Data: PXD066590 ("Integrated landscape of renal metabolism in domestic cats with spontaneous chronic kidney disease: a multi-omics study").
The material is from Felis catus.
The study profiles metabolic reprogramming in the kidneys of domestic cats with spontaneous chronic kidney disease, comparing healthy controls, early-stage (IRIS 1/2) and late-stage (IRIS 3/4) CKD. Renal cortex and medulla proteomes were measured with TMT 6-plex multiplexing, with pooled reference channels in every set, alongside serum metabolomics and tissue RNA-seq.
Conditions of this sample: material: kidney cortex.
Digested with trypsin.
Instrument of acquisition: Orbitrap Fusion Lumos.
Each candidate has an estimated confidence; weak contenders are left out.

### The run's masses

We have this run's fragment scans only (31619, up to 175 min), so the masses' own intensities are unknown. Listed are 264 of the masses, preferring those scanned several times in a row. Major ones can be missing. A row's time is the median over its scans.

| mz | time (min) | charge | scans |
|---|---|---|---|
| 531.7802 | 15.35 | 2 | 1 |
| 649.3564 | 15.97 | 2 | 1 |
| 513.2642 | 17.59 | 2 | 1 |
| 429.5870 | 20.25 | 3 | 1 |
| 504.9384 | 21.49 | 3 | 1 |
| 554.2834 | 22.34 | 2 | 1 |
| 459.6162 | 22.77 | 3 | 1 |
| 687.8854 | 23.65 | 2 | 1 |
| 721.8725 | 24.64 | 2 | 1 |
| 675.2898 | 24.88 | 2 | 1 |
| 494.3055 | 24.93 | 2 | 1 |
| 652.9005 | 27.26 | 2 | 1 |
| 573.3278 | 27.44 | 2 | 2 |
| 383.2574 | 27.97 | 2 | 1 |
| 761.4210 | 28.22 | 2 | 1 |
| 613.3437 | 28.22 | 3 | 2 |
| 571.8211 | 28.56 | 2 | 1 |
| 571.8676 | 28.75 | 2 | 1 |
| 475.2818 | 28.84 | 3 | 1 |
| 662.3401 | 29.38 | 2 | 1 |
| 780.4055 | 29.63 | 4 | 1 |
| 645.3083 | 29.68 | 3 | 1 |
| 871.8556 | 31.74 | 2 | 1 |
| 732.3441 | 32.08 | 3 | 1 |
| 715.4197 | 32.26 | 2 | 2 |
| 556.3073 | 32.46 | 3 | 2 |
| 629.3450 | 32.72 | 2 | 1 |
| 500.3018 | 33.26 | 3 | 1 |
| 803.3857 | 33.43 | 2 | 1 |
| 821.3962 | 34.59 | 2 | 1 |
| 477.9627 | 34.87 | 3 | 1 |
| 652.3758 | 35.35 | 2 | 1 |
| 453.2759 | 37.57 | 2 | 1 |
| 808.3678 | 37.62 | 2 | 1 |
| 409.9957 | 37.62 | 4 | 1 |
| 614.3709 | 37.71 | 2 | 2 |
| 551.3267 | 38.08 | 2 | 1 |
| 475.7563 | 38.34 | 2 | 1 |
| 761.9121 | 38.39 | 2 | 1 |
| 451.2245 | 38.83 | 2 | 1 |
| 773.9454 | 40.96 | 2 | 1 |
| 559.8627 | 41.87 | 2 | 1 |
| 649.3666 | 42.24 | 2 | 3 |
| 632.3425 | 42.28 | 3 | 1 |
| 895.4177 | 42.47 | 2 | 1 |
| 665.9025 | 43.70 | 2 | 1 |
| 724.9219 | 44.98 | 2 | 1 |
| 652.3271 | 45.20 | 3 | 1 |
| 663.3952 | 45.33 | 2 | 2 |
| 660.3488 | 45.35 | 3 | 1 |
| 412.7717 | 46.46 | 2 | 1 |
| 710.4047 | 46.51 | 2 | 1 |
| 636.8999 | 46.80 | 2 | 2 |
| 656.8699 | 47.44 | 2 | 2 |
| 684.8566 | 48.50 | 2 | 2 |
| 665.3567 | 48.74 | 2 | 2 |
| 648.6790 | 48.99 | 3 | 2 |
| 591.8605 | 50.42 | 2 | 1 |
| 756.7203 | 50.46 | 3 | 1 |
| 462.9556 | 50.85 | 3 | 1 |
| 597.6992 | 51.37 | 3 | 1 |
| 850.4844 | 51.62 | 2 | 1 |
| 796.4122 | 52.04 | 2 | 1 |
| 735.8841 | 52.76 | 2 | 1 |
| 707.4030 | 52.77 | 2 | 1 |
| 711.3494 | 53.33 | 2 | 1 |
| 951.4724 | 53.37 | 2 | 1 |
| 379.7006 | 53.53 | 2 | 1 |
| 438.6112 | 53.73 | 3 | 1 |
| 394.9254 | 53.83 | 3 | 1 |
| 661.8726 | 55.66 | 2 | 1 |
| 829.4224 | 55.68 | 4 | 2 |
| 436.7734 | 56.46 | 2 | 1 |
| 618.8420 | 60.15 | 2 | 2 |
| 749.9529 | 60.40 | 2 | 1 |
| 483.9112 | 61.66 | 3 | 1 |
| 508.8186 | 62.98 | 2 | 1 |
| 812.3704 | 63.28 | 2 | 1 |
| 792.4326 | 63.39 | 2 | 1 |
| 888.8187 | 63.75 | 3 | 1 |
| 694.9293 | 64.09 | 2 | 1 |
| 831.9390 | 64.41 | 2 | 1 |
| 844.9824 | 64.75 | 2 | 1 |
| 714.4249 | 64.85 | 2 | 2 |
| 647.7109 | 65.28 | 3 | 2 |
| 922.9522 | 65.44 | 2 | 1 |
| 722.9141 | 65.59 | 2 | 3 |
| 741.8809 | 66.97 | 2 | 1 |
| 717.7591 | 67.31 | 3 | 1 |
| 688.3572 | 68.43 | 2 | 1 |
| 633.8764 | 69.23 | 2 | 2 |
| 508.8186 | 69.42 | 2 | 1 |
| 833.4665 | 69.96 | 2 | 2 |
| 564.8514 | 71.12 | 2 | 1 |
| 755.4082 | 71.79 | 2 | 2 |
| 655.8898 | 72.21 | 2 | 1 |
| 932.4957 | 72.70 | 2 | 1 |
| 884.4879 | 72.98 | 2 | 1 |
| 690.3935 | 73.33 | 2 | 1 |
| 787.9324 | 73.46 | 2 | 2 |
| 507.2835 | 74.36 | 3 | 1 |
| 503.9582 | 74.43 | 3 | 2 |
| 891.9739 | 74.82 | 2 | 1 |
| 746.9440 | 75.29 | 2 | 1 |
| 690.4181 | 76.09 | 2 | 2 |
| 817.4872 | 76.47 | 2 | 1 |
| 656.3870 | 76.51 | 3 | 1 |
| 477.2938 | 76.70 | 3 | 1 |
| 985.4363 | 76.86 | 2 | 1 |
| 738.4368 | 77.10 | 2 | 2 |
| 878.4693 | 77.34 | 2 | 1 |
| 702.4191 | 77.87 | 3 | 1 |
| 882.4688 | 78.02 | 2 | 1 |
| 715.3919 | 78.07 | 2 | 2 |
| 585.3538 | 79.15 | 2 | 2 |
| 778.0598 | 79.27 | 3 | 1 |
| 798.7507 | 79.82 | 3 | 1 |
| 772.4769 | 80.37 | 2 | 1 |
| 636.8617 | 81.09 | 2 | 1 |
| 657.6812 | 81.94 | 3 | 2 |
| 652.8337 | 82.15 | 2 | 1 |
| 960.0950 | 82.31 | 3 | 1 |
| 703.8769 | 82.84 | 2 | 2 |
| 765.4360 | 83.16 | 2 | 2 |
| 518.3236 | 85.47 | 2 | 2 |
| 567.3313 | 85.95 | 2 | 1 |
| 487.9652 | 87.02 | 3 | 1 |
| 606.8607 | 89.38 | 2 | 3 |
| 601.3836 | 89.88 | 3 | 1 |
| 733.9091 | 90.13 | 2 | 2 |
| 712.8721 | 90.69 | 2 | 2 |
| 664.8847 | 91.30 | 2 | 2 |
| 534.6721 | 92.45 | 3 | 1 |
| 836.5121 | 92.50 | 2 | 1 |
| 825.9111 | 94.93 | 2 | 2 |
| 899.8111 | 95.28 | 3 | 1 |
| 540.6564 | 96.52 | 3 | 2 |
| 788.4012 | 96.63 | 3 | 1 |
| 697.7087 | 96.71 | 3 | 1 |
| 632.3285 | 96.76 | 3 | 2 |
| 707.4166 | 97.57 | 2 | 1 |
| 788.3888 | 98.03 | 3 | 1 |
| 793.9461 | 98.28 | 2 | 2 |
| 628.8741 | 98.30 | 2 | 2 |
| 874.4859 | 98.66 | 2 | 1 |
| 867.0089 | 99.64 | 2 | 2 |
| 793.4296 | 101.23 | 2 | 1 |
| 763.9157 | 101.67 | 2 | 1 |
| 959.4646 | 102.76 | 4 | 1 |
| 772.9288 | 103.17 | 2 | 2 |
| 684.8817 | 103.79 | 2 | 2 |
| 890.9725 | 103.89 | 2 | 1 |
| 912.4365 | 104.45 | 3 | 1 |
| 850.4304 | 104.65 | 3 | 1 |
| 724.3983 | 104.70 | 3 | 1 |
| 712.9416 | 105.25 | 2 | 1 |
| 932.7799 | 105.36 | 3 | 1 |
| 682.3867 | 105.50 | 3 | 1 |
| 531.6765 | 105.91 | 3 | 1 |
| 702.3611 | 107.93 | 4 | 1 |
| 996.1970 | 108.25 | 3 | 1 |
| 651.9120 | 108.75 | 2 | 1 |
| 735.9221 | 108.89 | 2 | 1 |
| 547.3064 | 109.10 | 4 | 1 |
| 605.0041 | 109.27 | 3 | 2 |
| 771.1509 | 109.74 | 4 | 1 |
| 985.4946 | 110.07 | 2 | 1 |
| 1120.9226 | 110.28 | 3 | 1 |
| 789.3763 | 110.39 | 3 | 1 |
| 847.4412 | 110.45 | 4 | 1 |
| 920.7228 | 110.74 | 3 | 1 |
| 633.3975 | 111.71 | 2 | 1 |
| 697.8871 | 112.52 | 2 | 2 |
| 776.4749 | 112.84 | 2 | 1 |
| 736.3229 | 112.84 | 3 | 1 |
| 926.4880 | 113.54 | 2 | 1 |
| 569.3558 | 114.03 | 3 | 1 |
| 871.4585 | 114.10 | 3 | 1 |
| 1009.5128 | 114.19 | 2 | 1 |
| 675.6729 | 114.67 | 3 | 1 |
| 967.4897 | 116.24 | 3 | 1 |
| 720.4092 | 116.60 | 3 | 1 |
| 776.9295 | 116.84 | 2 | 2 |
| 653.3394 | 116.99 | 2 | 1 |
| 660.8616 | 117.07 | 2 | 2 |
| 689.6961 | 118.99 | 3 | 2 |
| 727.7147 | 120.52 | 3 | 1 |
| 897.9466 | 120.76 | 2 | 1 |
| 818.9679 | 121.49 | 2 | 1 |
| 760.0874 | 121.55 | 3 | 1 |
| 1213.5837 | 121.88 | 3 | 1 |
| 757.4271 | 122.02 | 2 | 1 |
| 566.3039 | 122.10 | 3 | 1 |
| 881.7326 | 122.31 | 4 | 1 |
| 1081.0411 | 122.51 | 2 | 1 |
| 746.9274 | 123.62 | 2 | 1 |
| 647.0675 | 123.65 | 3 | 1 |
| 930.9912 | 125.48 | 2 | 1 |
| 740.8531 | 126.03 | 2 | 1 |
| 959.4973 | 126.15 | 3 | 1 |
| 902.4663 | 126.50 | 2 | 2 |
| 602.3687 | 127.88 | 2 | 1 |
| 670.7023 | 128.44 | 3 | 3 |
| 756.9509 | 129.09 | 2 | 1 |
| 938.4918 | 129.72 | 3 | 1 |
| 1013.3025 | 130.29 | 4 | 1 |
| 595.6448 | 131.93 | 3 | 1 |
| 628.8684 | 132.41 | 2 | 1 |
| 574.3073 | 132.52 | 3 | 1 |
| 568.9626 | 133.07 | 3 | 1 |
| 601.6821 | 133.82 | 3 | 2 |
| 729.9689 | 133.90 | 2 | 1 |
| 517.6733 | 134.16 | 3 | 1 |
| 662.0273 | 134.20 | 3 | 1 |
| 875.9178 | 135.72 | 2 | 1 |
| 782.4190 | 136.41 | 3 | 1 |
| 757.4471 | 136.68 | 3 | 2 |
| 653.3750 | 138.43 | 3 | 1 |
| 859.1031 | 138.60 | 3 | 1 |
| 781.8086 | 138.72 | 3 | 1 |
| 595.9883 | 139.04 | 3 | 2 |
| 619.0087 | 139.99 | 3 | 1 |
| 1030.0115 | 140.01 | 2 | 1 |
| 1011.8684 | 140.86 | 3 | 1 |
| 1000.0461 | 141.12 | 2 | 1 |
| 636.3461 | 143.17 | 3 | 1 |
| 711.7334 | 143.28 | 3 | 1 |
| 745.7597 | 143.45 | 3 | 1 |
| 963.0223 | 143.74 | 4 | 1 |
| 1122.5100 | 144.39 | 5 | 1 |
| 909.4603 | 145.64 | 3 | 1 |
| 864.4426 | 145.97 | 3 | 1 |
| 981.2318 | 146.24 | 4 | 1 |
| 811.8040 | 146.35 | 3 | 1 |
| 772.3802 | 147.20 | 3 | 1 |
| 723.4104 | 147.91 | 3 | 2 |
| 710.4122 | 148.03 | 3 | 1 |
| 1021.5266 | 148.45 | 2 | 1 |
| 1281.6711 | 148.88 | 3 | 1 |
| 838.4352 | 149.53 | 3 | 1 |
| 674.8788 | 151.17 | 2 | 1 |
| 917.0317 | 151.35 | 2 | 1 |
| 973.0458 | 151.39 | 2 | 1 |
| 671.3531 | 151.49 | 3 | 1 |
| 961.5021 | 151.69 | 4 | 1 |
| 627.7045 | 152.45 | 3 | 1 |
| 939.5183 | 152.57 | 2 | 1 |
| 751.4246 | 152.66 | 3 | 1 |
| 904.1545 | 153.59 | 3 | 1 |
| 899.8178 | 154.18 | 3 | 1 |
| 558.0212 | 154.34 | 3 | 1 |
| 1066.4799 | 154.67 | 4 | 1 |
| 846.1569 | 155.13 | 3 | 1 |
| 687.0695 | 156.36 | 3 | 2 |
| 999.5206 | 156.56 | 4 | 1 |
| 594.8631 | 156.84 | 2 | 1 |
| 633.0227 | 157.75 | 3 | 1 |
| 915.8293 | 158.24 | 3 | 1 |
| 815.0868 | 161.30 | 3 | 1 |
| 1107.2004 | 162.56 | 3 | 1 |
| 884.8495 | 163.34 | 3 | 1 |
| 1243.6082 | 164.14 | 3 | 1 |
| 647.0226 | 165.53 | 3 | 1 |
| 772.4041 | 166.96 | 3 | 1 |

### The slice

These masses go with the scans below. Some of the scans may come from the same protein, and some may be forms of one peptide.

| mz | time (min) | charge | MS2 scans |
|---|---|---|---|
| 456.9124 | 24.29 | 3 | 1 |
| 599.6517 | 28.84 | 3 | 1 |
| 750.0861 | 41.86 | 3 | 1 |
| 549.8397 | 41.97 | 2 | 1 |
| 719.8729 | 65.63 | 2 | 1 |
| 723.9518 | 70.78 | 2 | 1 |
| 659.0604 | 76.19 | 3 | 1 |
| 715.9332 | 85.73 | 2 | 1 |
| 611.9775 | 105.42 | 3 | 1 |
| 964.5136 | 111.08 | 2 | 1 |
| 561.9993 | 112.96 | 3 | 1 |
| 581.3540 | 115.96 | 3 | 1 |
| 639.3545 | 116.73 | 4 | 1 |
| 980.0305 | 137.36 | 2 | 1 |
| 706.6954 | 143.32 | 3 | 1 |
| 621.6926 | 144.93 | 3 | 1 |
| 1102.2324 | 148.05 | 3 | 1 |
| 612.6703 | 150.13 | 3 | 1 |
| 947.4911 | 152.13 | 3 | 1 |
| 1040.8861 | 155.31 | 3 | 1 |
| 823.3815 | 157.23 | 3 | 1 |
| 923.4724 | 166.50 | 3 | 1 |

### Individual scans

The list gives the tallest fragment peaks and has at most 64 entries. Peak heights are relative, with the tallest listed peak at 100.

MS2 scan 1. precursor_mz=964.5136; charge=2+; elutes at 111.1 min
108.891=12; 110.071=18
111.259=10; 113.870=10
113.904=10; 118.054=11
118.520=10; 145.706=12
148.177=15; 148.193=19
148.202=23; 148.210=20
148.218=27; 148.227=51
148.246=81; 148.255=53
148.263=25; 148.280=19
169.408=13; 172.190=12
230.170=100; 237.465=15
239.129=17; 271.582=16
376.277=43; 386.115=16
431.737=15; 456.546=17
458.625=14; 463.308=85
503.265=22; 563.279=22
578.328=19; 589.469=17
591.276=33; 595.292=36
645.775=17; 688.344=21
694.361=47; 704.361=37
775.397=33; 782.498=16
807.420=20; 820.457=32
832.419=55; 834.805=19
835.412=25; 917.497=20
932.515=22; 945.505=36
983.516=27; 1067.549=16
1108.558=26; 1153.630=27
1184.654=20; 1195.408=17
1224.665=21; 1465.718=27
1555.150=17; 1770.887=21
Assigned peaks: y1 +K(tmt) = 376.277 | y2 +S = 463.308 | y3 +D = 578.328 | y5 +LE = 820.457 | y6 +Y = 983.516 | y8 +GI = 1153.630 | y9 +A = 1224.665 | b4 = 591.276 | b5 +L = 704.361 | b6 +A = 775.397 | b7 +G = 832.419 | b8 +I = 945.505 | b9 +Y = 1108.558 | b12 +LED = 1465.718 | a4 = 563.279 | cleaved tag = 230.170
Hits:
  (tmt)-GSGC(cam)LAGIYLEDSK(tmt) (99%)
Protein: Plectin (PYGM, A0ABI7VTX6)

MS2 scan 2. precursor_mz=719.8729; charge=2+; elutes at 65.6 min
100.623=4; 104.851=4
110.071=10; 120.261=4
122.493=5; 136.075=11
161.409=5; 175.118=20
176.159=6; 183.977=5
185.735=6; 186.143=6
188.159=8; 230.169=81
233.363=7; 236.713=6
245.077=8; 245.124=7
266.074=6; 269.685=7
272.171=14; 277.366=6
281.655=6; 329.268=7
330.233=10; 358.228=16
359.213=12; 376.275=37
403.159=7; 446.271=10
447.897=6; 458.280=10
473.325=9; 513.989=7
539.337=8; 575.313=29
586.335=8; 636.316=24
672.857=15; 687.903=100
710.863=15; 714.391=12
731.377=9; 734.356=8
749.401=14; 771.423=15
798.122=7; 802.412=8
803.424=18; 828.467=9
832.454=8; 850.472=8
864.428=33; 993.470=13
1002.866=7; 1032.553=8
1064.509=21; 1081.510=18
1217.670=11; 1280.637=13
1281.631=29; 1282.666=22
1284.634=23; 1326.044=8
Assigned peaks: y1 +R = 175.118 | y4 +AIS = 446.271 | y5 +E = 575.313 | y7 +ID = 803.424 | y9 +YD = 1081.510 | b1 +(tmt)-Q = 358.228 | b3 +YD = 636.316 | b4 +I = 749.401 | b5 +D = 864.428 | b6 +E = 993.470 | b7 +A = 1064.509 | y2-NH3 = 245.124 | a1 = 330.233 | prec-H2O++ = 710.863 | imm(Y) = 136.075 | cleaved tag = 230.169
Hits:
  (tmt)-QYDIDEAISR (99%)
Protein: Plectin (PYGM, A0ABI7VTX6)

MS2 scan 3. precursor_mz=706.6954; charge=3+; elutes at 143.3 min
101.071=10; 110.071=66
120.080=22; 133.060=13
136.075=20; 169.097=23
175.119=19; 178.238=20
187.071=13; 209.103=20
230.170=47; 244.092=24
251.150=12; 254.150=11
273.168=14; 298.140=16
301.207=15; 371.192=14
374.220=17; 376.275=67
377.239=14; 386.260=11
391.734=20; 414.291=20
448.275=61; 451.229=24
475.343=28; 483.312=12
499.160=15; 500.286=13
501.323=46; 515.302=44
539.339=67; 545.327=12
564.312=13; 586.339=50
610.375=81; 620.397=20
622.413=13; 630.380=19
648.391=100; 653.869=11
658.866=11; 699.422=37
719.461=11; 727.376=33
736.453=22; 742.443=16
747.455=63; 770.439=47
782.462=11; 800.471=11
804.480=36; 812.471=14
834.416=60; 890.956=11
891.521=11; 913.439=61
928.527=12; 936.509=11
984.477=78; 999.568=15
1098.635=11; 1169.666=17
Assigned peaks: y1 +R = 175.119 | y3 +FE = 451.229 | y4 +I = 564.312 | y5 +Y = 727.376 | y7 +GE = 913.439 | y8 +A = 984.477 | b1 +(tmt)-A = 301.207 | b2 +I = 414.291 | b3 +S = 501.323 | b4 +F = 648.391 | b5 +V = 747.455 | b6 +G = 804.480 | b3-H2O = 483.312 | b4-H2O = 630.380 | a4 = 620.397 | a5 = 719.461 | imm(Q) = 101.071 | imm(F) = 120.080 | imm(Y) = 136.075 | cleaved tag = 230.170
Hits:
  (tmt)-AISFVGSN(deam)QAGEYIFER (70%)
  (tmt)-AISFVGSNQ(deam)AGEYIFER (25%)
Protein: methylmalonate-semialdehyde dehydrogenase (CoA acylating) (ALDH6A1, A0ABI8AAA9)

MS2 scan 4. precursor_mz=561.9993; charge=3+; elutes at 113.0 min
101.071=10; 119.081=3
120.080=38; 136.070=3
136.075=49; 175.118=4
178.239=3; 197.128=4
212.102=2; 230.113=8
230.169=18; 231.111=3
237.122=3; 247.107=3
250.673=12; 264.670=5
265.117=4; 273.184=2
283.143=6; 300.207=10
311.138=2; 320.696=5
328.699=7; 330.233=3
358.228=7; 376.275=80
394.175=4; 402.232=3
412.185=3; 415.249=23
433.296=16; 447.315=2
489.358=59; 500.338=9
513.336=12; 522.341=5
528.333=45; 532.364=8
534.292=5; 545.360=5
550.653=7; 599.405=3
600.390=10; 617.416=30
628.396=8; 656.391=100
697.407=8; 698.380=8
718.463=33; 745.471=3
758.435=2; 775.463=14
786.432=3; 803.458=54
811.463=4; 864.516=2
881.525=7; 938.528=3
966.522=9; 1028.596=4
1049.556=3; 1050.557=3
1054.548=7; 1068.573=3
Assigned peaks: y1 +K(tmt) = 376.275 | y2 +L = 489.358 | y3 +Q = 617.416 | y4 +T = 718.463 | y5 +Y = 881.525 | y6 +F = 1028.596 | b1 +(tmt)-Q = 358.228 | b2 +G = 415.249 | b3 +I = 528.333 | b4 +Q = 656.391 | b5 +F = 803.458 | b6 +Y = 966.522 | y3-H2O = 599.405 | y3-NH3 = 600.390 | b5-NH3 = 786.432 | b7-H2O = 1049.556 | a1 = 330.233 | a3 = 500.338 | a4 = 628.396 | a5 = 775.463 | a6 = 938.528 | internal TQ-H2O = 212.102 | internal TQ = 230.113 | internal YT-CO = 237.122 | internal YT-H2O = 247.107 | internal YT = 265.117 | internal FY-CO = 283.143 | internal FY = 311.138 | internal FYT-H2O = 394.175 | internal FYT = 412.185 | imm(Q) = 101.071 | imm(F) = 120.080 | imm(Y) = 136.075 | cleaved tag = 230.169 | b7-H2O isotope = 1050.557
Hits:
  (tmt)-QGIQFYTQLK(tmt) (99%)
Protein: methylmalonate-semialdehyde dehydrogenase (CoA acylating) (ALDH6A1, A0ABI8AAA9)
Likely co-fragmented peptide: (tmt)-AWGPGLEGGVVGK(tmt)/3 at m/z 562.33, with y2 = 433.296 | y3 = 532.364 | b5 = 698.380 | y6 = 745.471 | b6 = 811.463 | b9 = 1054.548

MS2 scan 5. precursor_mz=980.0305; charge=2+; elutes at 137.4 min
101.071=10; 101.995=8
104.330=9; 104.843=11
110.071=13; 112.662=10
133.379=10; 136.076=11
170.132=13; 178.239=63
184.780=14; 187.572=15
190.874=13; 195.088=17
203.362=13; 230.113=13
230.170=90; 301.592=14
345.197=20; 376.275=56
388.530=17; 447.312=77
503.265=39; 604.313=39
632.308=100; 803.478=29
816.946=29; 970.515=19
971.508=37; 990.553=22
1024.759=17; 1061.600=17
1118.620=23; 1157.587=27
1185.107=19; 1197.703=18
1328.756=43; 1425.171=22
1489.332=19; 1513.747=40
Assigned peaks: y1 +K(tmt) = 376.275 | y2 +A = 447.312 | y5 +LQD = 803.478 | b1 +(tmt)-D = 345.197 | b3 +SA = 503.265 | b4 +E = 632.308 | a4 = 604.313 | imm(Q) = 101.071 | cleaved tag = 230.170
Hits:
  (tmt)-DSAEPLGAWLQDAK(tmt) (99%)
Protein: Plectin (PYGM, A0ABI7VTX6)

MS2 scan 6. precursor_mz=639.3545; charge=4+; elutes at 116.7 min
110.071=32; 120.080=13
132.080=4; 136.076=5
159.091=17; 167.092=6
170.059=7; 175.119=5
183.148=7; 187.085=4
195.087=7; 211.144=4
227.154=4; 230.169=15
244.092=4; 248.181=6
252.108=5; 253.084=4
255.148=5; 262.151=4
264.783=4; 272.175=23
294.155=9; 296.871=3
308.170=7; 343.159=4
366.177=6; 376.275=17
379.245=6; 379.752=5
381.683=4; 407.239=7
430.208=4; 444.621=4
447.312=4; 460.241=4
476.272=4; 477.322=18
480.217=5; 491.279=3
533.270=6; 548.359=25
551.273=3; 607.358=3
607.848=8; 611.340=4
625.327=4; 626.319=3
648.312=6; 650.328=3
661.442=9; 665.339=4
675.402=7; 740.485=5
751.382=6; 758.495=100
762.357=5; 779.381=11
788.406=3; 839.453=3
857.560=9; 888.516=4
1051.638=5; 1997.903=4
Assigned peaks: y1 +K(tmt) = 376.275 | y2 +T = 477.322 | y3 +A = 548.359 | y4 +L = 661.442 | y5 +P = 758.495 | y5++ = 379.752 | y6 +V = 857.560 | y8 +GH = 1051.638 | y15++ = 888.516 | b5 = 665.339 | b6 +N = 779.381 | y5-H2O = 740.485 | b6-NH3 = 762.357 | b6-NH3++ = 381.683 | b7-NH3++ = 430.208 | a2 = 272.175 | a6 = 751.382 | internal GH-CO = 167.092 | internal PL-CO = 183.148 | internal GH = 195.087 | internal PL = 211.144 | internal NE = 244.092 | internal HN = 252.108 | internal GHV = 294.155 | internal IGH = 308.170 | internal NEV = 343.159 | internal DIH = 366.177 | internal VIGH = 407.239 | internal DIHN = 480.217 | imm(H) = 110.071 | imm(W) = 159.091 | cleaved tag = 230.169
Hits:
  WIDIHNPATNEVIGHVPLATK(tmt) (90%)
Protein: methylmalonate-semialdehyde dehydrogenase (CoA acylating) (ALDH6A1, A0ABI8AAA9)

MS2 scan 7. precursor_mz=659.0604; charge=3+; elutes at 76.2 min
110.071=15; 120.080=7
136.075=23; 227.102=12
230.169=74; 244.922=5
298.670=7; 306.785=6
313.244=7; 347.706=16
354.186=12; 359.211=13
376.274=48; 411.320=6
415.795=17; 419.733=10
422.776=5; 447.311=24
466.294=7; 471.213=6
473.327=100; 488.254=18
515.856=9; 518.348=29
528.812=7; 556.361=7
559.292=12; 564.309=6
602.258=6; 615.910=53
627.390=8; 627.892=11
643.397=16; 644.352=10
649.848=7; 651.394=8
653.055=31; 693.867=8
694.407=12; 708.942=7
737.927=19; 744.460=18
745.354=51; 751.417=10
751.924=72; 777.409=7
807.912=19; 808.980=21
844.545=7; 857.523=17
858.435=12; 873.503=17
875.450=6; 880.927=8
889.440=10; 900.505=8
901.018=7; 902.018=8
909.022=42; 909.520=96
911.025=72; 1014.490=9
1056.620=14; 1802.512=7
Assigned peaks: y1 +K(tmt) = 376.274 | y2 +P = 473.327 | y3++ +K(tmt) = 415.795 | y5++ +SL = 515.856 | y7++ +LS = 615.910 | y9++ +AD = 708.942 | y10++ +A = 744.460 | y11++ +E = 808.980 | b1 +(tmt)-E = 359.211 | b2 +E = 488.254 | b3 +A = 559.292 | b5 +AD = 745.354 | b6 +L = 858.435 | b10++ = 751.924 | b8-H2O = 1014.490 | prec-H2O+++ = 653.055 | cleaved tag = 230.169
Hits:
  (tmt)-EEAADLSSLK(tmt)PK(tmt) (99%)
Protein: Peroxiredoxin-like 2A (PRXL2A, A0ABI7Z931)

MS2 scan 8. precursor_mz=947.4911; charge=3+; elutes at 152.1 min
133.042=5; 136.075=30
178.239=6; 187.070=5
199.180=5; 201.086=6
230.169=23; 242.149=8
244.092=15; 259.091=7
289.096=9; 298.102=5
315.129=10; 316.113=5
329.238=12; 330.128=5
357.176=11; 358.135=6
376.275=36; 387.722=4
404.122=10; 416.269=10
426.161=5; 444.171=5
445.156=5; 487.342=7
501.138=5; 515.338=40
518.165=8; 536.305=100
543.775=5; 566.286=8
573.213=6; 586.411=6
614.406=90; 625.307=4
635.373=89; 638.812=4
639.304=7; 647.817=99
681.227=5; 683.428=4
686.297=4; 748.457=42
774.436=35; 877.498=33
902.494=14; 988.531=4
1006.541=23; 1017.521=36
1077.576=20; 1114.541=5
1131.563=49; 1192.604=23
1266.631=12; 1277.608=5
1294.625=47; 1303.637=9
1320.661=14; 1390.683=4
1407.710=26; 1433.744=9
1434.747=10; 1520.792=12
Assigned peaks: y1 +K(tmt) = 376.275 | y2 +C(cam) = 536.305 | y3 +V = 635.373 | y4 +I = 748.457 | y5 +E = 877.498 | y6 +E = 1006.541 | y7 +A = 1077.576 | y8 +D = 1192.604 | y9 +Q = 1320.661 | y10 +I = 1433.744 | b1 +(tmt)-V = 329.238 | b2 +S = 416.269 | b3 +V = 515.338 | b4 +V = 614.406 | b5 +C(cam) = 774.436 | b6 +Q = 902.494 | b7 +D = 1017.521 | b8 +N = 1131.563 | b9 +Y = 1294.625 | b10 +I = 1407.710 | b11 +I = 1520.792 | y6-H2O = 988.531 | y9-NH3 = 1303.637 | b8-NH3 = 1114.541 | b9-NH3 = 1277.608 | b10-NH3 = 1390.683 | a3 = 487.342 | a4 = 586.411 | a9 = 1266.631 | internal DA = 187.070 | internal AE = 201.086 | internal IQ = 242.149 | internal QD = 244.092 | internal EE = 259.091 | internal C(cam)Q = 289.096 | internal DAE-H2O = 298.102 | internal QDA = 315.129 | internal DAE = 316.113 | internal AEE = 330.128 | internal IQD = 357.176 | internal QDN = 358.135 | internal C(cam)QD = 404.122 | internal QDAE = 444.171 | internal DAEE = 445.156 | internal C(cam)QDN = 518.165 | imm(C(cam)) = 133.042 | imm(Y) = 136.075 | cleaved tag = 230.169 | y10 isotope = 1434.747
Hits:
  (tmt)-VSVVC(cam)QDNYIIQDAEEIVC(cam)K(tmt) (99%)
Protein: Sushi domain-containing protein (CFH, A0ABI7ZF47)

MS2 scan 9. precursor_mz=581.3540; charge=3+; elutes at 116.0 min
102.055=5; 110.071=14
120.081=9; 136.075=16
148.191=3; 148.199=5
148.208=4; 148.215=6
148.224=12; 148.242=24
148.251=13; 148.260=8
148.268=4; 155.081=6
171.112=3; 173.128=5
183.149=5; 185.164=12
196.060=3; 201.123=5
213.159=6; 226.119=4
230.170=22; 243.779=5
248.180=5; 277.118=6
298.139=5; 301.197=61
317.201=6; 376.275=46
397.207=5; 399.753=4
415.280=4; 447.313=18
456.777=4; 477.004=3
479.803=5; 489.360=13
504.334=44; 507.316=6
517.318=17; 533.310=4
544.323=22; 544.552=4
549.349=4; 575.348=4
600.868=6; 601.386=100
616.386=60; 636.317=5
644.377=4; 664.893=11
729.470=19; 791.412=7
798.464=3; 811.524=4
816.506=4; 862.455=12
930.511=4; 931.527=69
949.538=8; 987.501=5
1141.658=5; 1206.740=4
Assigned peaks: y1 +K(tmt) = 376.275 | y2 +A = 447.313 | y3 +G = 504.334 | y4 +P = 601.386 | y4++ = 301.197 | y6 +PI = 811.524 | b1 +(tmt)-S = 317.201 | b3 +SL = 517.318 | b4 +V = 616.386 | b5 +I = 729.470 | b6 +S = 816.506 | b7 +D = 931.527 | b9 +PI = 1141.658 | prec-H2O+++ = 575.348 | internal PG = 155.081 | internal SL-CO = 173.128 | internal LV-CO = 185.164 | internal SL = 201.123 | internal LV = 213.159 | internal PGA = 226.119 | cleaved tag = 230.170
Hits:
  (tmt)-SSLVISDPIPGAK(tmt) (99%)
Protein: BAR/IMD domain-containing adapter protein 2 (BAIAP2, A0ABI7ZSN9)

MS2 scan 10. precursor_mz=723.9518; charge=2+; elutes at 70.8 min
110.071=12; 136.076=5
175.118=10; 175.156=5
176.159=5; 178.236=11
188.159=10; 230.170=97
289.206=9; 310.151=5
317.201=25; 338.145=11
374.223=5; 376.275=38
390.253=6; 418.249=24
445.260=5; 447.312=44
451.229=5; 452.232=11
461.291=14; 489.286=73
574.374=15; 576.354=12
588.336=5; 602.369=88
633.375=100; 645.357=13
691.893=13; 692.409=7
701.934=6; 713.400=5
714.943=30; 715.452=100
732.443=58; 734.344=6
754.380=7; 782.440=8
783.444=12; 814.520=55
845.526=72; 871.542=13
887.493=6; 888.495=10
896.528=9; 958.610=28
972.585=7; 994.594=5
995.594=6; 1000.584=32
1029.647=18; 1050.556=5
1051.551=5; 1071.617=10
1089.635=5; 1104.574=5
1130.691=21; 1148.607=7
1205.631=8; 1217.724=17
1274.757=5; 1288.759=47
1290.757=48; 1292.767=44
Assigned peaks: y1 +K(tmt) = 376.275 | y2 +A = 447.312 | y3 +E = 576.354 | y4 +G = 633.375 | y5 +V = 732.443 | y6 +L = 845.526 | y7 +I = 958.610 | y8 +A = 1029.647 | y9 +T = 1130.691 | b1 +(tmt)-S = 317.201 | b2 +T = 418.249 | b3 +A = 489.286 | b4 +I = 602.369 | b5 +L = 715.452 | b6 +V = 814.520 | b7 +G = 871.542 | b8 +E = 1000.584 | b9 +A = 1071.617 | a1 = 289.206 | a2 = 390.253 | a3 = 461.291 | a4 = 574.374 | a8 = 972.585 | prec-H2O++ = 714.943 | cleaved tag = 230.170
Hits:
  (tmt)-STAILVGEAK(tmt) (99%)
Protein: methylmalonate-semialdehyde dehydrogenase (CoA acylating) (ALDH6A1, A0ABI8AAA9)

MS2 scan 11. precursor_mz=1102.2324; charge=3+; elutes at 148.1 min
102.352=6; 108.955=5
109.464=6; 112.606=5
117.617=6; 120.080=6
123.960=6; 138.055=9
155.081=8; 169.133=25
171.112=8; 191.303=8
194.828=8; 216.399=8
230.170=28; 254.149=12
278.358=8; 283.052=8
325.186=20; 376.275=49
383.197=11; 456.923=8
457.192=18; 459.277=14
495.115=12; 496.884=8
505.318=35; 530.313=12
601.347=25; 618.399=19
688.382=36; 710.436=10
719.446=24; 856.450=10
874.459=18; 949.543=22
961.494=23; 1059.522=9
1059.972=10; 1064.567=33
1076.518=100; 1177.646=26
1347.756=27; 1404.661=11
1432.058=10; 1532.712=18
Assigned peaks: y1 +K(tmt) = 376.275 | y2 +E = 505.318 | y3 +L = 618.399 | y4 +T = 719.446 | y6 +TE = 949.543 | y7 +D = 1064.567 | y8 +L = 1177.646 | y10 +GI = 1347.756 | b2 +(tmt)-TQ = 459.277 | b3 +A = 530.313 | b4 +A = 601.347 | b5 +S = 688.382 | b6 +W = 874.459 | b7 +S = 961.494 | b8 +D = 1076.518 | b12 = 1532.712 | b6-H2O = 856.450 | internal GP = 155.081 | internal VA = 171.112 | internal GPV = 254.149 | internal GPVA = 325.186 | internal PTEE = 457.192 | cleaved tag = 230.170
Hits:
  (tmt)-TQAASWSDPTEETGPVAGILDTETLEK(tmt) (99%)
Protein: Plectin (PYGM, A0ABI7VTX6)

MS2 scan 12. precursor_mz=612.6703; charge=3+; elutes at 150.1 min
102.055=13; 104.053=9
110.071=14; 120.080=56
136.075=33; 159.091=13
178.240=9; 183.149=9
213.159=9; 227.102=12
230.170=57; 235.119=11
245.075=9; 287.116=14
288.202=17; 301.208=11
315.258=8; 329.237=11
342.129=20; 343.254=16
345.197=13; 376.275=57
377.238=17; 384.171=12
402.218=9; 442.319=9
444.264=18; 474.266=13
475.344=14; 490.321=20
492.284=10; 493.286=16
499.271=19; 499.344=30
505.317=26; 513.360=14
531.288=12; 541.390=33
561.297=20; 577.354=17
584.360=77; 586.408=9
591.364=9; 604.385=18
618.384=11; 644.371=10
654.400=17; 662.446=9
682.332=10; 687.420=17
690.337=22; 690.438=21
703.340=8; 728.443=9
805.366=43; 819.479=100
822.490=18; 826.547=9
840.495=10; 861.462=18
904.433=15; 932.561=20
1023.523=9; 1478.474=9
Assigned peaks: y2 +IR = 288.202 | y4 +GE = 474.266 | y5 +S = 561.297 | y6 +E = 690.337 | y7 +D = 805.366 | y8 +V = 904.433 | b1 +(tmt)-L = 343.254 | b2 +F = 490.321 | b3 +S = 577.354 | b4 +L = 690.438 | b5 +E = 819.479 | b6 +L = 932.561 | a1 = 315.258 | a4 = 662.446 | imm(E) = 102.055 | imm(F) = 120.080 | cleaved tag = 230.170
Hits:
  (tmt)-LFSLELVDESGEIR (99%)
Protein: Replication protein A subunit (RPA1, A0ABI8AJ31)

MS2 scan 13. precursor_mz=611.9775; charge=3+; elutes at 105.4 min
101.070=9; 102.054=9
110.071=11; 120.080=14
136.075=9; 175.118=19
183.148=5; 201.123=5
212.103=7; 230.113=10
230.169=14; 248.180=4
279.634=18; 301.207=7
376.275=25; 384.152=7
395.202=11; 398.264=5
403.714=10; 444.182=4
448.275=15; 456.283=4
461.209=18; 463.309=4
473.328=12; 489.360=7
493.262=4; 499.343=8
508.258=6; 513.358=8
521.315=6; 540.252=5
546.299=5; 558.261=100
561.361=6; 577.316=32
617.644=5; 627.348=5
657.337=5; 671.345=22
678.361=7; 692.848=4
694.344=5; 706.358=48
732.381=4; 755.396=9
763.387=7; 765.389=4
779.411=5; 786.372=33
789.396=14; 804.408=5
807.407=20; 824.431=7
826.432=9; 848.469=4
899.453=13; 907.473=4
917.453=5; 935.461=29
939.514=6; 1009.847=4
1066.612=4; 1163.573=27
Assigned peaks: y1 +R = 175.118 | y5 = 461.209 | y6 +P = 558.261 | y6++ = 279.634 | y7 +I = 671.345 | y8 +D = 786.372 | y9 +I = 899.453 | b1 +(tmt)-A = 301.207 | b2 +F = 448.275 | b3 +E = 577.316 | b4 +E = 706.358 | b5 +T = 807.407 | b6 +Q = 935.461 | b8 +ID = 1163.573 | y5-NH3 = 444.182 | y6-H2O = 540.252 | b5-H2O = 789.396 | b6-H2O = 917.453 | a4 = 678.361 | a5 = 779.411 | a6 = 907.473 | internal PGG = 212.103 | internal TQ = 230.113 | internal PGGGD = 384.152 | imm(Q) = 101.070 | imm(E) = 102.054 | imm(F) = 120.080 | cleaved tag = 230.169
Hits:
  (tmt)-AFEETQIDIPGGGDR (99%)
Protein: Plectin (PYGM, A0ABI7VTX6)

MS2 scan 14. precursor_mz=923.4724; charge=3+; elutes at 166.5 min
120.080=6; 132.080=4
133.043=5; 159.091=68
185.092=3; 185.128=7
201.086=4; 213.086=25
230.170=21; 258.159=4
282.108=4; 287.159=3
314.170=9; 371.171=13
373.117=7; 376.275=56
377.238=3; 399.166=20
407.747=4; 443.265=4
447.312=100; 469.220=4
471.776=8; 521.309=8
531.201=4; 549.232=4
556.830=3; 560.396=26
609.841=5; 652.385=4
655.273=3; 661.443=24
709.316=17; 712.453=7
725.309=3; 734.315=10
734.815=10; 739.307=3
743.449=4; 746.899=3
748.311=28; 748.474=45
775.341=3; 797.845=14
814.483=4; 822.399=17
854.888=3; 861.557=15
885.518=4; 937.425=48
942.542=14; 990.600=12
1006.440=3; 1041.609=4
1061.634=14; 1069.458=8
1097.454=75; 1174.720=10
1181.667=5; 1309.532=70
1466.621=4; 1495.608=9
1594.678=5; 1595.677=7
Assigned peaks: y1 +K(tmt) = 376.275 | y2 +A = 447.312 | y3 +L = 560.396 | y4 +T = 661.443 | y5 +S = 748.474 | y6 +I = 861.557 | y7 +E = 990.600 | y8 +A = 1061.634 | y9 +L = 1174.720 | b1 +(tmt)-F = 377.238 | b4 +C(cam)GD = 709.316 | b5 +L = 822.399 | b6 +D = 937.425 | b7 +C(cam) = 1097.454 | b9 +PD = 1309.532 | b10 +W = 1495.608 | b11 +V = 1594.678 | a7 = 1069.458 | internal PD-CO = 185.092 | internal LA = 185.128 | internal AE = 201.086 | internal PD = 213.086 | internal LAE = 314.170 | internal DC(cam)P = 373.117 | internal PDW = 399.166 | imm(F) = 120.080 | imm(C(cam)) = 133.043 | imm(W) = 159.091 | cleaved tag = 230.170 | b11 isotope = 1595.677
Hits:
  (tmt)-FC(cam)GDLDC(cam)PDWVLAEISTLAK(tmt) (99%)
Protein: COMM domain-containing protein (COMMD4, A0ABI7ZYY1)

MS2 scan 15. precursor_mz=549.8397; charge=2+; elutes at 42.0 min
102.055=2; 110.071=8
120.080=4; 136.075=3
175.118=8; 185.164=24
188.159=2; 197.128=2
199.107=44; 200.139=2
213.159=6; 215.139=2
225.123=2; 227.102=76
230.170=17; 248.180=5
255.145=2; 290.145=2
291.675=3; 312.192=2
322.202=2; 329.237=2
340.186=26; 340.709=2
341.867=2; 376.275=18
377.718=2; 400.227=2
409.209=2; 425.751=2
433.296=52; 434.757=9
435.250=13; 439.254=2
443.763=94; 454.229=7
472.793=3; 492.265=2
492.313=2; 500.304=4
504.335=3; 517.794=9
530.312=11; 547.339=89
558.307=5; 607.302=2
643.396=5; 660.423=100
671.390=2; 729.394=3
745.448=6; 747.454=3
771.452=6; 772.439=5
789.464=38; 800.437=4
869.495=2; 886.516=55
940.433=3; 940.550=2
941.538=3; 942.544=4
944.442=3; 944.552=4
Assigned peaks: none made
Hits: no reliable match

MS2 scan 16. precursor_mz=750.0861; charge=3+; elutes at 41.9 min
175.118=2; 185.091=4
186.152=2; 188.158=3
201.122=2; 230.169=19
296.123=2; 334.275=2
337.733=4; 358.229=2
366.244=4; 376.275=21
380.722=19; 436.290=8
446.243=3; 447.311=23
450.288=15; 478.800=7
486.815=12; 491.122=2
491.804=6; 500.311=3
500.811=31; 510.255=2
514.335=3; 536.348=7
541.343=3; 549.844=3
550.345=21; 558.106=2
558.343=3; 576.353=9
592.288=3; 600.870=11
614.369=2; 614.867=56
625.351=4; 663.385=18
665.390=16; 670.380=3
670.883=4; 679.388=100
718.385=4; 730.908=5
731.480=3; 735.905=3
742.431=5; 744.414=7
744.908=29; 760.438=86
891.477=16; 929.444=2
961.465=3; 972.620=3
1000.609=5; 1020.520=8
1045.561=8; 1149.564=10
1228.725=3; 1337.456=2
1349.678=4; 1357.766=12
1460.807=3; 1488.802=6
Assigned peaks: y1 +K(tmt) = 376.275 | y2 +A = 447.311 | y3 +E = 576.353 | y4 +S = 663.385 | y5 +P = 760.438 | y5++ = 380.722 | y6 +M = 891.477 | y6++ = 446.243 | y7 +E = 1020.520 | y8 +E = 1149.564 | y10 +TV = 1349.678 | b2++ +(tmt)-SK(tmt) = 337.733 | b3 +G = 731.480 | b3++ = 366.244 | b5++ +PA = 450.288 | b6 +T = 1000.609 | b6++ = 500.811 | b7++ +V = 550.345 | b8 +E = 1228.725 | b8++ = 614.867 | b9 +E = 1357.766 | b9++ = 679.388 | b10 +M = 1488.802 | b10++ = 744.908 | y3-H2O = 558.343 | y5-H2O = 742.431 | b6-H2O++ = 491.804 | b7-H2O++ = 541.343 | b9-H2O++ = 670.380 | b10-H2O++ = 735.905 | a6 = 972.620 | a10 = 1460.807 | prec-NH3+++ = 744.414 | internal PS = 185.091 | internal TV = 201.122 | cleaved tag = 230.169 | b9-H2O++ isotope = 670.883
Hits:
  (tmt)-SK(tmt)GPATVEEMPSEAK(tmt) (99%)
Protein: PDZ domain-containing protein (GIPC2, A0ABI7XIZ9)

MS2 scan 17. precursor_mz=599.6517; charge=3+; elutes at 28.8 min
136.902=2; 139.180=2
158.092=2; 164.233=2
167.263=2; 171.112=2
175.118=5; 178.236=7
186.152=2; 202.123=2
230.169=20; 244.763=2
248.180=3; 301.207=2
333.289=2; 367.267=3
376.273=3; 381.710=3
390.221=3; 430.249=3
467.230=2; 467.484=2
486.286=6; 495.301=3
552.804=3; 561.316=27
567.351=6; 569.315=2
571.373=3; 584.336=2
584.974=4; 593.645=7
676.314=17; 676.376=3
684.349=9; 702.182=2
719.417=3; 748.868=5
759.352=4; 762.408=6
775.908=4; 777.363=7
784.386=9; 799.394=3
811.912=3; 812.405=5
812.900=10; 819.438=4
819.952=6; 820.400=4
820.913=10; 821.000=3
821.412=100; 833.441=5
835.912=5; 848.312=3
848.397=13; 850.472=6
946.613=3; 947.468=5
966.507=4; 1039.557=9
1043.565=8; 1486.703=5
Assigned peaks: y1 +R = 175.118 | y4++ +SC(cam)K(tmt) = 390.221 | y5 +A = 850.472 | y8++ +TAV = 561.316 | y10++ +MD = 684.349 | y11++ +E = 748.868 | b1 +(tmt)-A = 301.207 | b2 +E = 430.249 | b4 +MD = 676.314 | b5 +T = 777.363 | b6 +A = 848.397 | b7 +V = 947.468 | b11++ = 811.912 | y1-NH3 = 158.092 | y4-NH3 = 762.408 | y4-NH3++ = 381.710 | y5-NH3 = 833.441 | y8-NH3++ = 552.804 | b5-H2O = 759.352 | a6 = 820.400 | prec-H2O+++ = 593.645 | cleaved tag = 230.169
Hits:
  (tmt)-AEMDTAVASC(cam)K(tmt)R (99%)
Protein: methylmalonate-semialdehyde dehydrogenase (CoA acylating) (ALDH6A1, A0ABI8AAA9)

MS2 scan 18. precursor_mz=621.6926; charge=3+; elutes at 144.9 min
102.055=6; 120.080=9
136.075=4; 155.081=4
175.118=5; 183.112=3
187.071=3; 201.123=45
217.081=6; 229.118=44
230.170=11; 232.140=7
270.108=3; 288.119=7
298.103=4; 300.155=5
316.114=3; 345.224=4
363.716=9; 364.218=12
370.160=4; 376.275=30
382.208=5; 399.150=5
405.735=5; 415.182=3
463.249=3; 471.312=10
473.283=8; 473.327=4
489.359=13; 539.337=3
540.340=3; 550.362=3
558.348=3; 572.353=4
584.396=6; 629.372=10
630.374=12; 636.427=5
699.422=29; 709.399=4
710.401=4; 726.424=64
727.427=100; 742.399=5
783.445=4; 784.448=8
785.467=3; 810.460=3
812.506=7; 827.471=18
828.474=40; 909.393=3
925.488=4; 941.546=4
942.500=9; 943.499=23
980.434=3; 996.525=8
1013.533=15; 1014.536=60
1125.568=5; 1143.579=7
Assigned peaks: y1 +K(tmt) = 376.275 | y2 +I = 489.359 | y3 +F = 636.427 | b3 +(tmt)-GLA = 471.312 | b4 +L = 584.396 | b5 +D = 699.422 | b6 +L = 812.506 | b7 +E = 941.546 | imm(E) = 102.055 | imm(F) = 120.080 | cleaved tag = 230.170
Hits:
  (tmt)-GLALDLEDGNFIK(tmt) (90%)
Protein: 5'-nucleotidase domain containing 1 (NT5DC1, A0ABI7XHP1)

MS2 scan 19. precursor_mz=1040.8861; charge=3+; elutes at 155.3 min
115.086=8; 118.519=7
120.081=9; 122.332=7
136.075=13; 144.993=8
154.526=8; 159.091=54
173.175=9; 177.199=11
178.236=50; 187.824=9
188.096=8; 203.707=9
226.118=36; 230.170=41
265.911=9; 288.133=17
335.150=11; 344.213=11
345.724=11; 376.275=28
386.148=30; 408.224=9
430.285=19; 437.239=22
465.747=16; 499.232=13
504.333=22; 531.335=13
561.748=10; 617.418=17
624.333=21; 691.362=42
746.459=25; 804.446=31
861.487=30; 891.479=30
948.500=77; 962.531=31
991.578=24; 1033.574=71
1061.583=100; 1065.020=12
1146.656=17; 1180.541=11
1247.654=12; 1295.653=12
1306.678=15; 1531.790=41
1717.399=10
Assigned peaks: y1 +K(tmt) = 376.275 | y2 +Q = 504.333 | y3 +L = 617.418 | y4 +E = 746.459 | y5 +D = 861.487 | y6 +T = 962.531 | y7 +A = 1033.574 | y8 +I = 1146.656 | y9 +C(cam) = 1306.678 | y11 +PQ = 1531.790 | y20++ = 1295.653 | b2 +(tmt)-SI = 430.285 | b3 +T = 531.335 | b4 +C(cam) = 691.362 | b5 +I = 804.446 | b6 +S = 891.479 | b7 +G = 948.500 | b8 +L = 1061.583 | b9 +W = 1247.654 | internal PQ = 226.118 | internal WT = 288.133 | internal PQC(cam) = 386.148 | internal LPQC(cam) = 499.232 | imm(W) = 159.091 | cleaved tag = 230.170
Hits:
  (tmt)-SITC(cam)ISGLWTQLPQC(cam)IATDELQK(tmt) (99%)
Protein: Sushi domain-containing protein (CFH, A0ABI7ZF47)

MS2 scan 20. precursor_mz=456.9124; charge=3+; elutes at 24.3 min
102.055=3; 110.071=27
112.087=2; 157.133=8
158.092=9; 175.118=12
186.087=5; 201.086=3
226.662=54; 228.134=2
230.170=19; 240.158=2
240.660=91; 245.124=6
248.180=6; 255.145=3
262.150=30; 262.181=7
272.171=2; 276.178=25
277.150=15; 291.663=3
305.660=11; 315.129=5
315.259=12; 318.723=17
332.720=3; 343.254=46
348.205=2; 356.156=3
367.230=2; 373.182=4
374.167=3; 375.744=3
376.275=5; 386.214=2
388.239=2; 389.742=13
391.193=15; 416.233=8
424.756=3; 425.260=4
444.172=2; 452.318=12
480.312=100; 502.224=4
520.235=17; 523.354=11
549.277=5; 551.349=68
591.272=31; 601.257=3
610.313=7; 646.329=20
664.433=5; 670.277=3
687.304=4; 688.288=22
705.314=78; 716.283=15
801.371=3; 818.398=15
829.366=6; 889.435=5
Assigned peaks: y1 +R = 175.118 | y2 +P = 272.171 | y3 +N = 386.214 | y4 +Y = 549.277 | y5 +P = 646.329 | b2 +(tmt)-GE = 416.233 | b3++ +H = 277.150 | b4 +G = 610.313 | b4++ = 305.660 | y1-NH3 = 158.092 | y2-NH3 = 255.145 | a2 = 388.239 | imm(E) = 102.055 | imm(H) = 110.071 | imm(R-NH3) = 112.087 | cleaved tag = 230.170
Hits:
  (tmt)-GEHGLPYNPR (90%)
Protein: Gamma-glutamylaminecyclotransferase (GGACT, A0ABI7WN98)

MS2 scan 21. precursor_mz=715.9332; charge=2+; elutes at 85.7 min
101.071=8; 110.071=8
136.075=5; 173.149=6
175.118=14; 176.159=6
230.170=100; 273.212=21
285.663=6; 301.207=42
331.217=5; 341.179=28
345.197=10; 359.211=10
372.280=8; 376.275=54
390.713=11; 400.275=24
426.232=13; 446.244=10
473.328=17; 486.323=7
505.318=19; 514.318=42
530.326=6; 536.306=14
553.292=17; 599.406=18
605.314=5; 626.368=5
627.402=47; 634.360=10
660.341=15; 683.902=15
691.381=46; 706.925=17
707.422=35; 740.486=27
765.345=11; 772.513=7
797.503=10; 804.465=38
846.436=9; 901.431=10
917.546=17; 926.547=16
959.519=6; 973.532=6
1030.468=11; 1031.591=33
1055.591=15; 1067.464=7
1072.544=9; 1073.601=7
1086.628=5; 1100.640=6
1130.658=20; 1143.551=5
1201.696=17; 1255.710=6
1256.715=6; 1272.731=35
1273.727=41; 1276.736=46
Assigned peaks: y1 +K(tmt) = 376.275 | y2 +E = 505.318 | y3 +E = 634.360 | y4 +G = 691.381 | y5 +L = 804.465 | y6 +L = 917.546 | y7 +N = 1031.591 | y8 +V = 1130.658 | b1 +(tmt)-A = 301.207 | b2 +V = 400.275 | b3 +N = 514.318 | b4 +L = 627.402 | b5 +L = 740.486 | b6 +G = 797.503 | b7 +E = 926.547 | b8 +E = 1055.591 | a1 = 273.212 | a2 = 372.280 | a3 = 486.323 | a4 = 599.406 | prec-H2O++ = 706.925 | prec-NH3++ = 707.422 | cleaved tag = 230.170
Hits:
  (tmt)-AVNLLGEEK(tmt) (99%)
Protein: Receptor expression-enhancing protein (REEP5, A0ABI7Z3W8)

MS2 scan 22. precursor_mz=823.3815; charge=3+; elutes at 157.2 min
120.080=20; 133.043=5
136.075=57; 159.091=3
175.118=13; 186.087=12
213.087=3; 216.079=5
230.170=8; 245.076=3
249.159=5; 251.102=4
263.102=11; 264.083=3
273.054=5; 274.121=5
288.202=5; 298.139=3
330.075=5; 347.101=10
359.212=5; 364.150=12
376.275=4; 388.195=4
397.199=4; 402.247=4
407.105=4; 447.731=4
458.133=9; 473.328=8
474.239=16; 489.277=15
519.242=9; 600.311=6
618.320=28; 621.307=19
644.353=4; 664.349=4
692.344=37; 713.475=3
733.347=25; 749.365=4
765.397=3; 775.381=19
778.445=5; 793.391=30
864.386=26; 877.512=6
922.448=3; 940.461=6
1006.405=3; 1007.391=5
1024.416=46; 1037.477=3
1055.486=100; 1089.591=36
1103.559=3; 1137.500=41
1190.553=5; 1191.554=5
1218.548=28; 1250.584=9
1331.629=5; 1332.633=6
Assigned peaks: y1 +R = 175.118 | y2 +L = 288.202 | y3 +N = 402.247 | y4 +S = 489.277 | y5 +E = 618.320 | y6 +D = 733.347 | y7 +M = 864.386 | y8 +C(cam) = 1024.416 | y9 +L = 1137.500 | y10 +I = 1250.584 | b1 +(tmt)-E = 359.212 | b2 +D = 474.239 | b3 +F = 621.307 | b4 +A = 692.344 | b5 +T = 793.391 | b6 +F = 940.461 | b7 +D = 1055.486 | b8 +Y = 1218.548 | b9 +I = 1331.629 | y5-H2O = 600.311 | y8-H2O = 1006.405 | y8-NH3 = 1007.391 | b5-H2O = 775.381 | b6-H2O = 922.448 | b7-H2O = 1037.477 | a4 = 664.349 | a5 = 765.397 | a8 = 1190.553 | internal DE = 245.076 | internal DF = 263.102 | internal LC(cam) = 274.121 | internal TFD = 364.150 | internal C(cam)MD = 407.105 | imm(F) = 120.080 | imm(C(cam)) = 133.043 | imm(Y) = 136.075 | cleaved tag = 230.170 | a8 isotope = 1191.554 | b9 isotope = 1332.633
Hits:
  (tmt)-EDFATFDYILC(cam)MDESNLR (99%)
Protein: Low molecular weight phosphotyrosine protein phosphatase (A0ABI7VTE2)

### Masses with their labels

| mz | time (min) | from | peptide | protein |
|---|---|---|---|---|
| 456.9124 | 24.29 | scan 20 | (tmt)-GEHGLPYNPR | GGACT |
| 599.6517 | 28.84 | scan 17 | (tmt)-AEMDTAVASC(cam)K(tmt)R | ALDH6A1 |
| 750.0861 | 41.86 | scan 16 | (tmt)-SK(tmt)GPATVEEMPSEAK(tmt) | GIPC2 |
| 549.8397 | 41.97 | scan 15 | unknown | - |
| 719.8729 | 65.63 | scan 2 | (tmt)-QYDIDEAISR | PYGM |
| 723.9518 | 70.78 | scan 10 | (tmt)-STAILVGEAK(tmt) | ALDH6A1 |
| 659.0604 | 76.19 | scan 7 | (tmt)-EEAADLSSLK(tmt)PK(tmt) | PRXL2A |
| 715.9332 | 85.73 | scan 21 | (tmt)-AVNLLGEEK(tmt) | REEP5 |
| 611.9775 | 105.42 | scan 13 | (tmt)-AFEETQIDIPGGGDR | PYGM |
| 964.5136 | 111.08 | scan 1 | (tmt)-GSGC(cam)LAGIYLEDSK(tmt) | PYGM |
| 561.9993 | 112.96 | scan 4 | (tmt)-QGIQFYTQLK(tmt) | ALDH6A1 |
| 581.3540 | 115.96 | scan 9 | (tmt)-SSLVISDPIPGAK(tmt) | BAIAP2 |
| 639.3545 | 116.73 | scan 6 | WIDIHNPATNEVIGHVPLATK(tmt) | ALDH6A1 |
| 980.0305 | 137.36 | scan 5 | (tmt)-DSAEPLGAWLQDAK(tmt) | PYGM |
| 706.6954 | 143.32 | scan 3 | (tmt)-AISFVGSN(deam)QAGEYIFER (site uncertain) | ALDH6A1 |
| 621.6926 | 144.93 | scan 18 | (tmt)-GLALDLEDGNFIK(tmt) | NT5DC1 |
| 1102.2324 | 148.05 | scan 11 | (tmt)-TQAASWSDPTEETGPVAGILDTETLEK(tmt) | PYGM |
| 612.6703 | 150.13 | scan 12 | (tmt)-LFSLELVDESGEIR | RPA1 |
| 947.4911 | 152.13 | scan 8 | (tmt)-VSVVC(cam)QDNYIIQDAEEIVC(cam)K(tmt) | CFH |
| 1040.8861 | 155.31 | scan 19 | (tmt)-SITC(cam)ISGLWTQLPQC(cam)IATDELQK(tmt) | CFH |
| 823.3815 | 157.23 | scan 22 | (tmt)-EDFATFDYILC(cam)MDESNLR | Low molecular weight phosphotyrosine protein phosphatase (A0ABI7VTE2) |
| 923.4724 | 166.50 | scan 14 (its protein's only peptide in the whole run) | (tmt)-FC(cam)GDLDC(cam)PDWVLAEISTLAK(tmt) | COMMD4 (rests on one peptide) |

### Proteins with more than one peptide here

- Scans 1, 2, 5, 11 and 13: 5 peptides of Plectin (PYGM, A0ABI7VTX6). These scans cover residues 1600-1613, 3739-3752, 3952-3966, 4588-4597 and 4651-4677 of its 4933 residues.
- Scans 3, 4, 6, 10 and 17: 5 peptides of methylmalonate-semialdehyde dehydrogenase (CoA acylating) (ALDH6A1, A0ABI8AAA9). These scans cover residues 91-123, 291-307, 356-365 and 536-545 of its 570 residues.
- Scans 8 and 19: 2 peptides of Sushi domain-containing protein (CFH, A0ABI7ZF47). These scans cover residues 730-752 and 834-853 of its 1181 residues.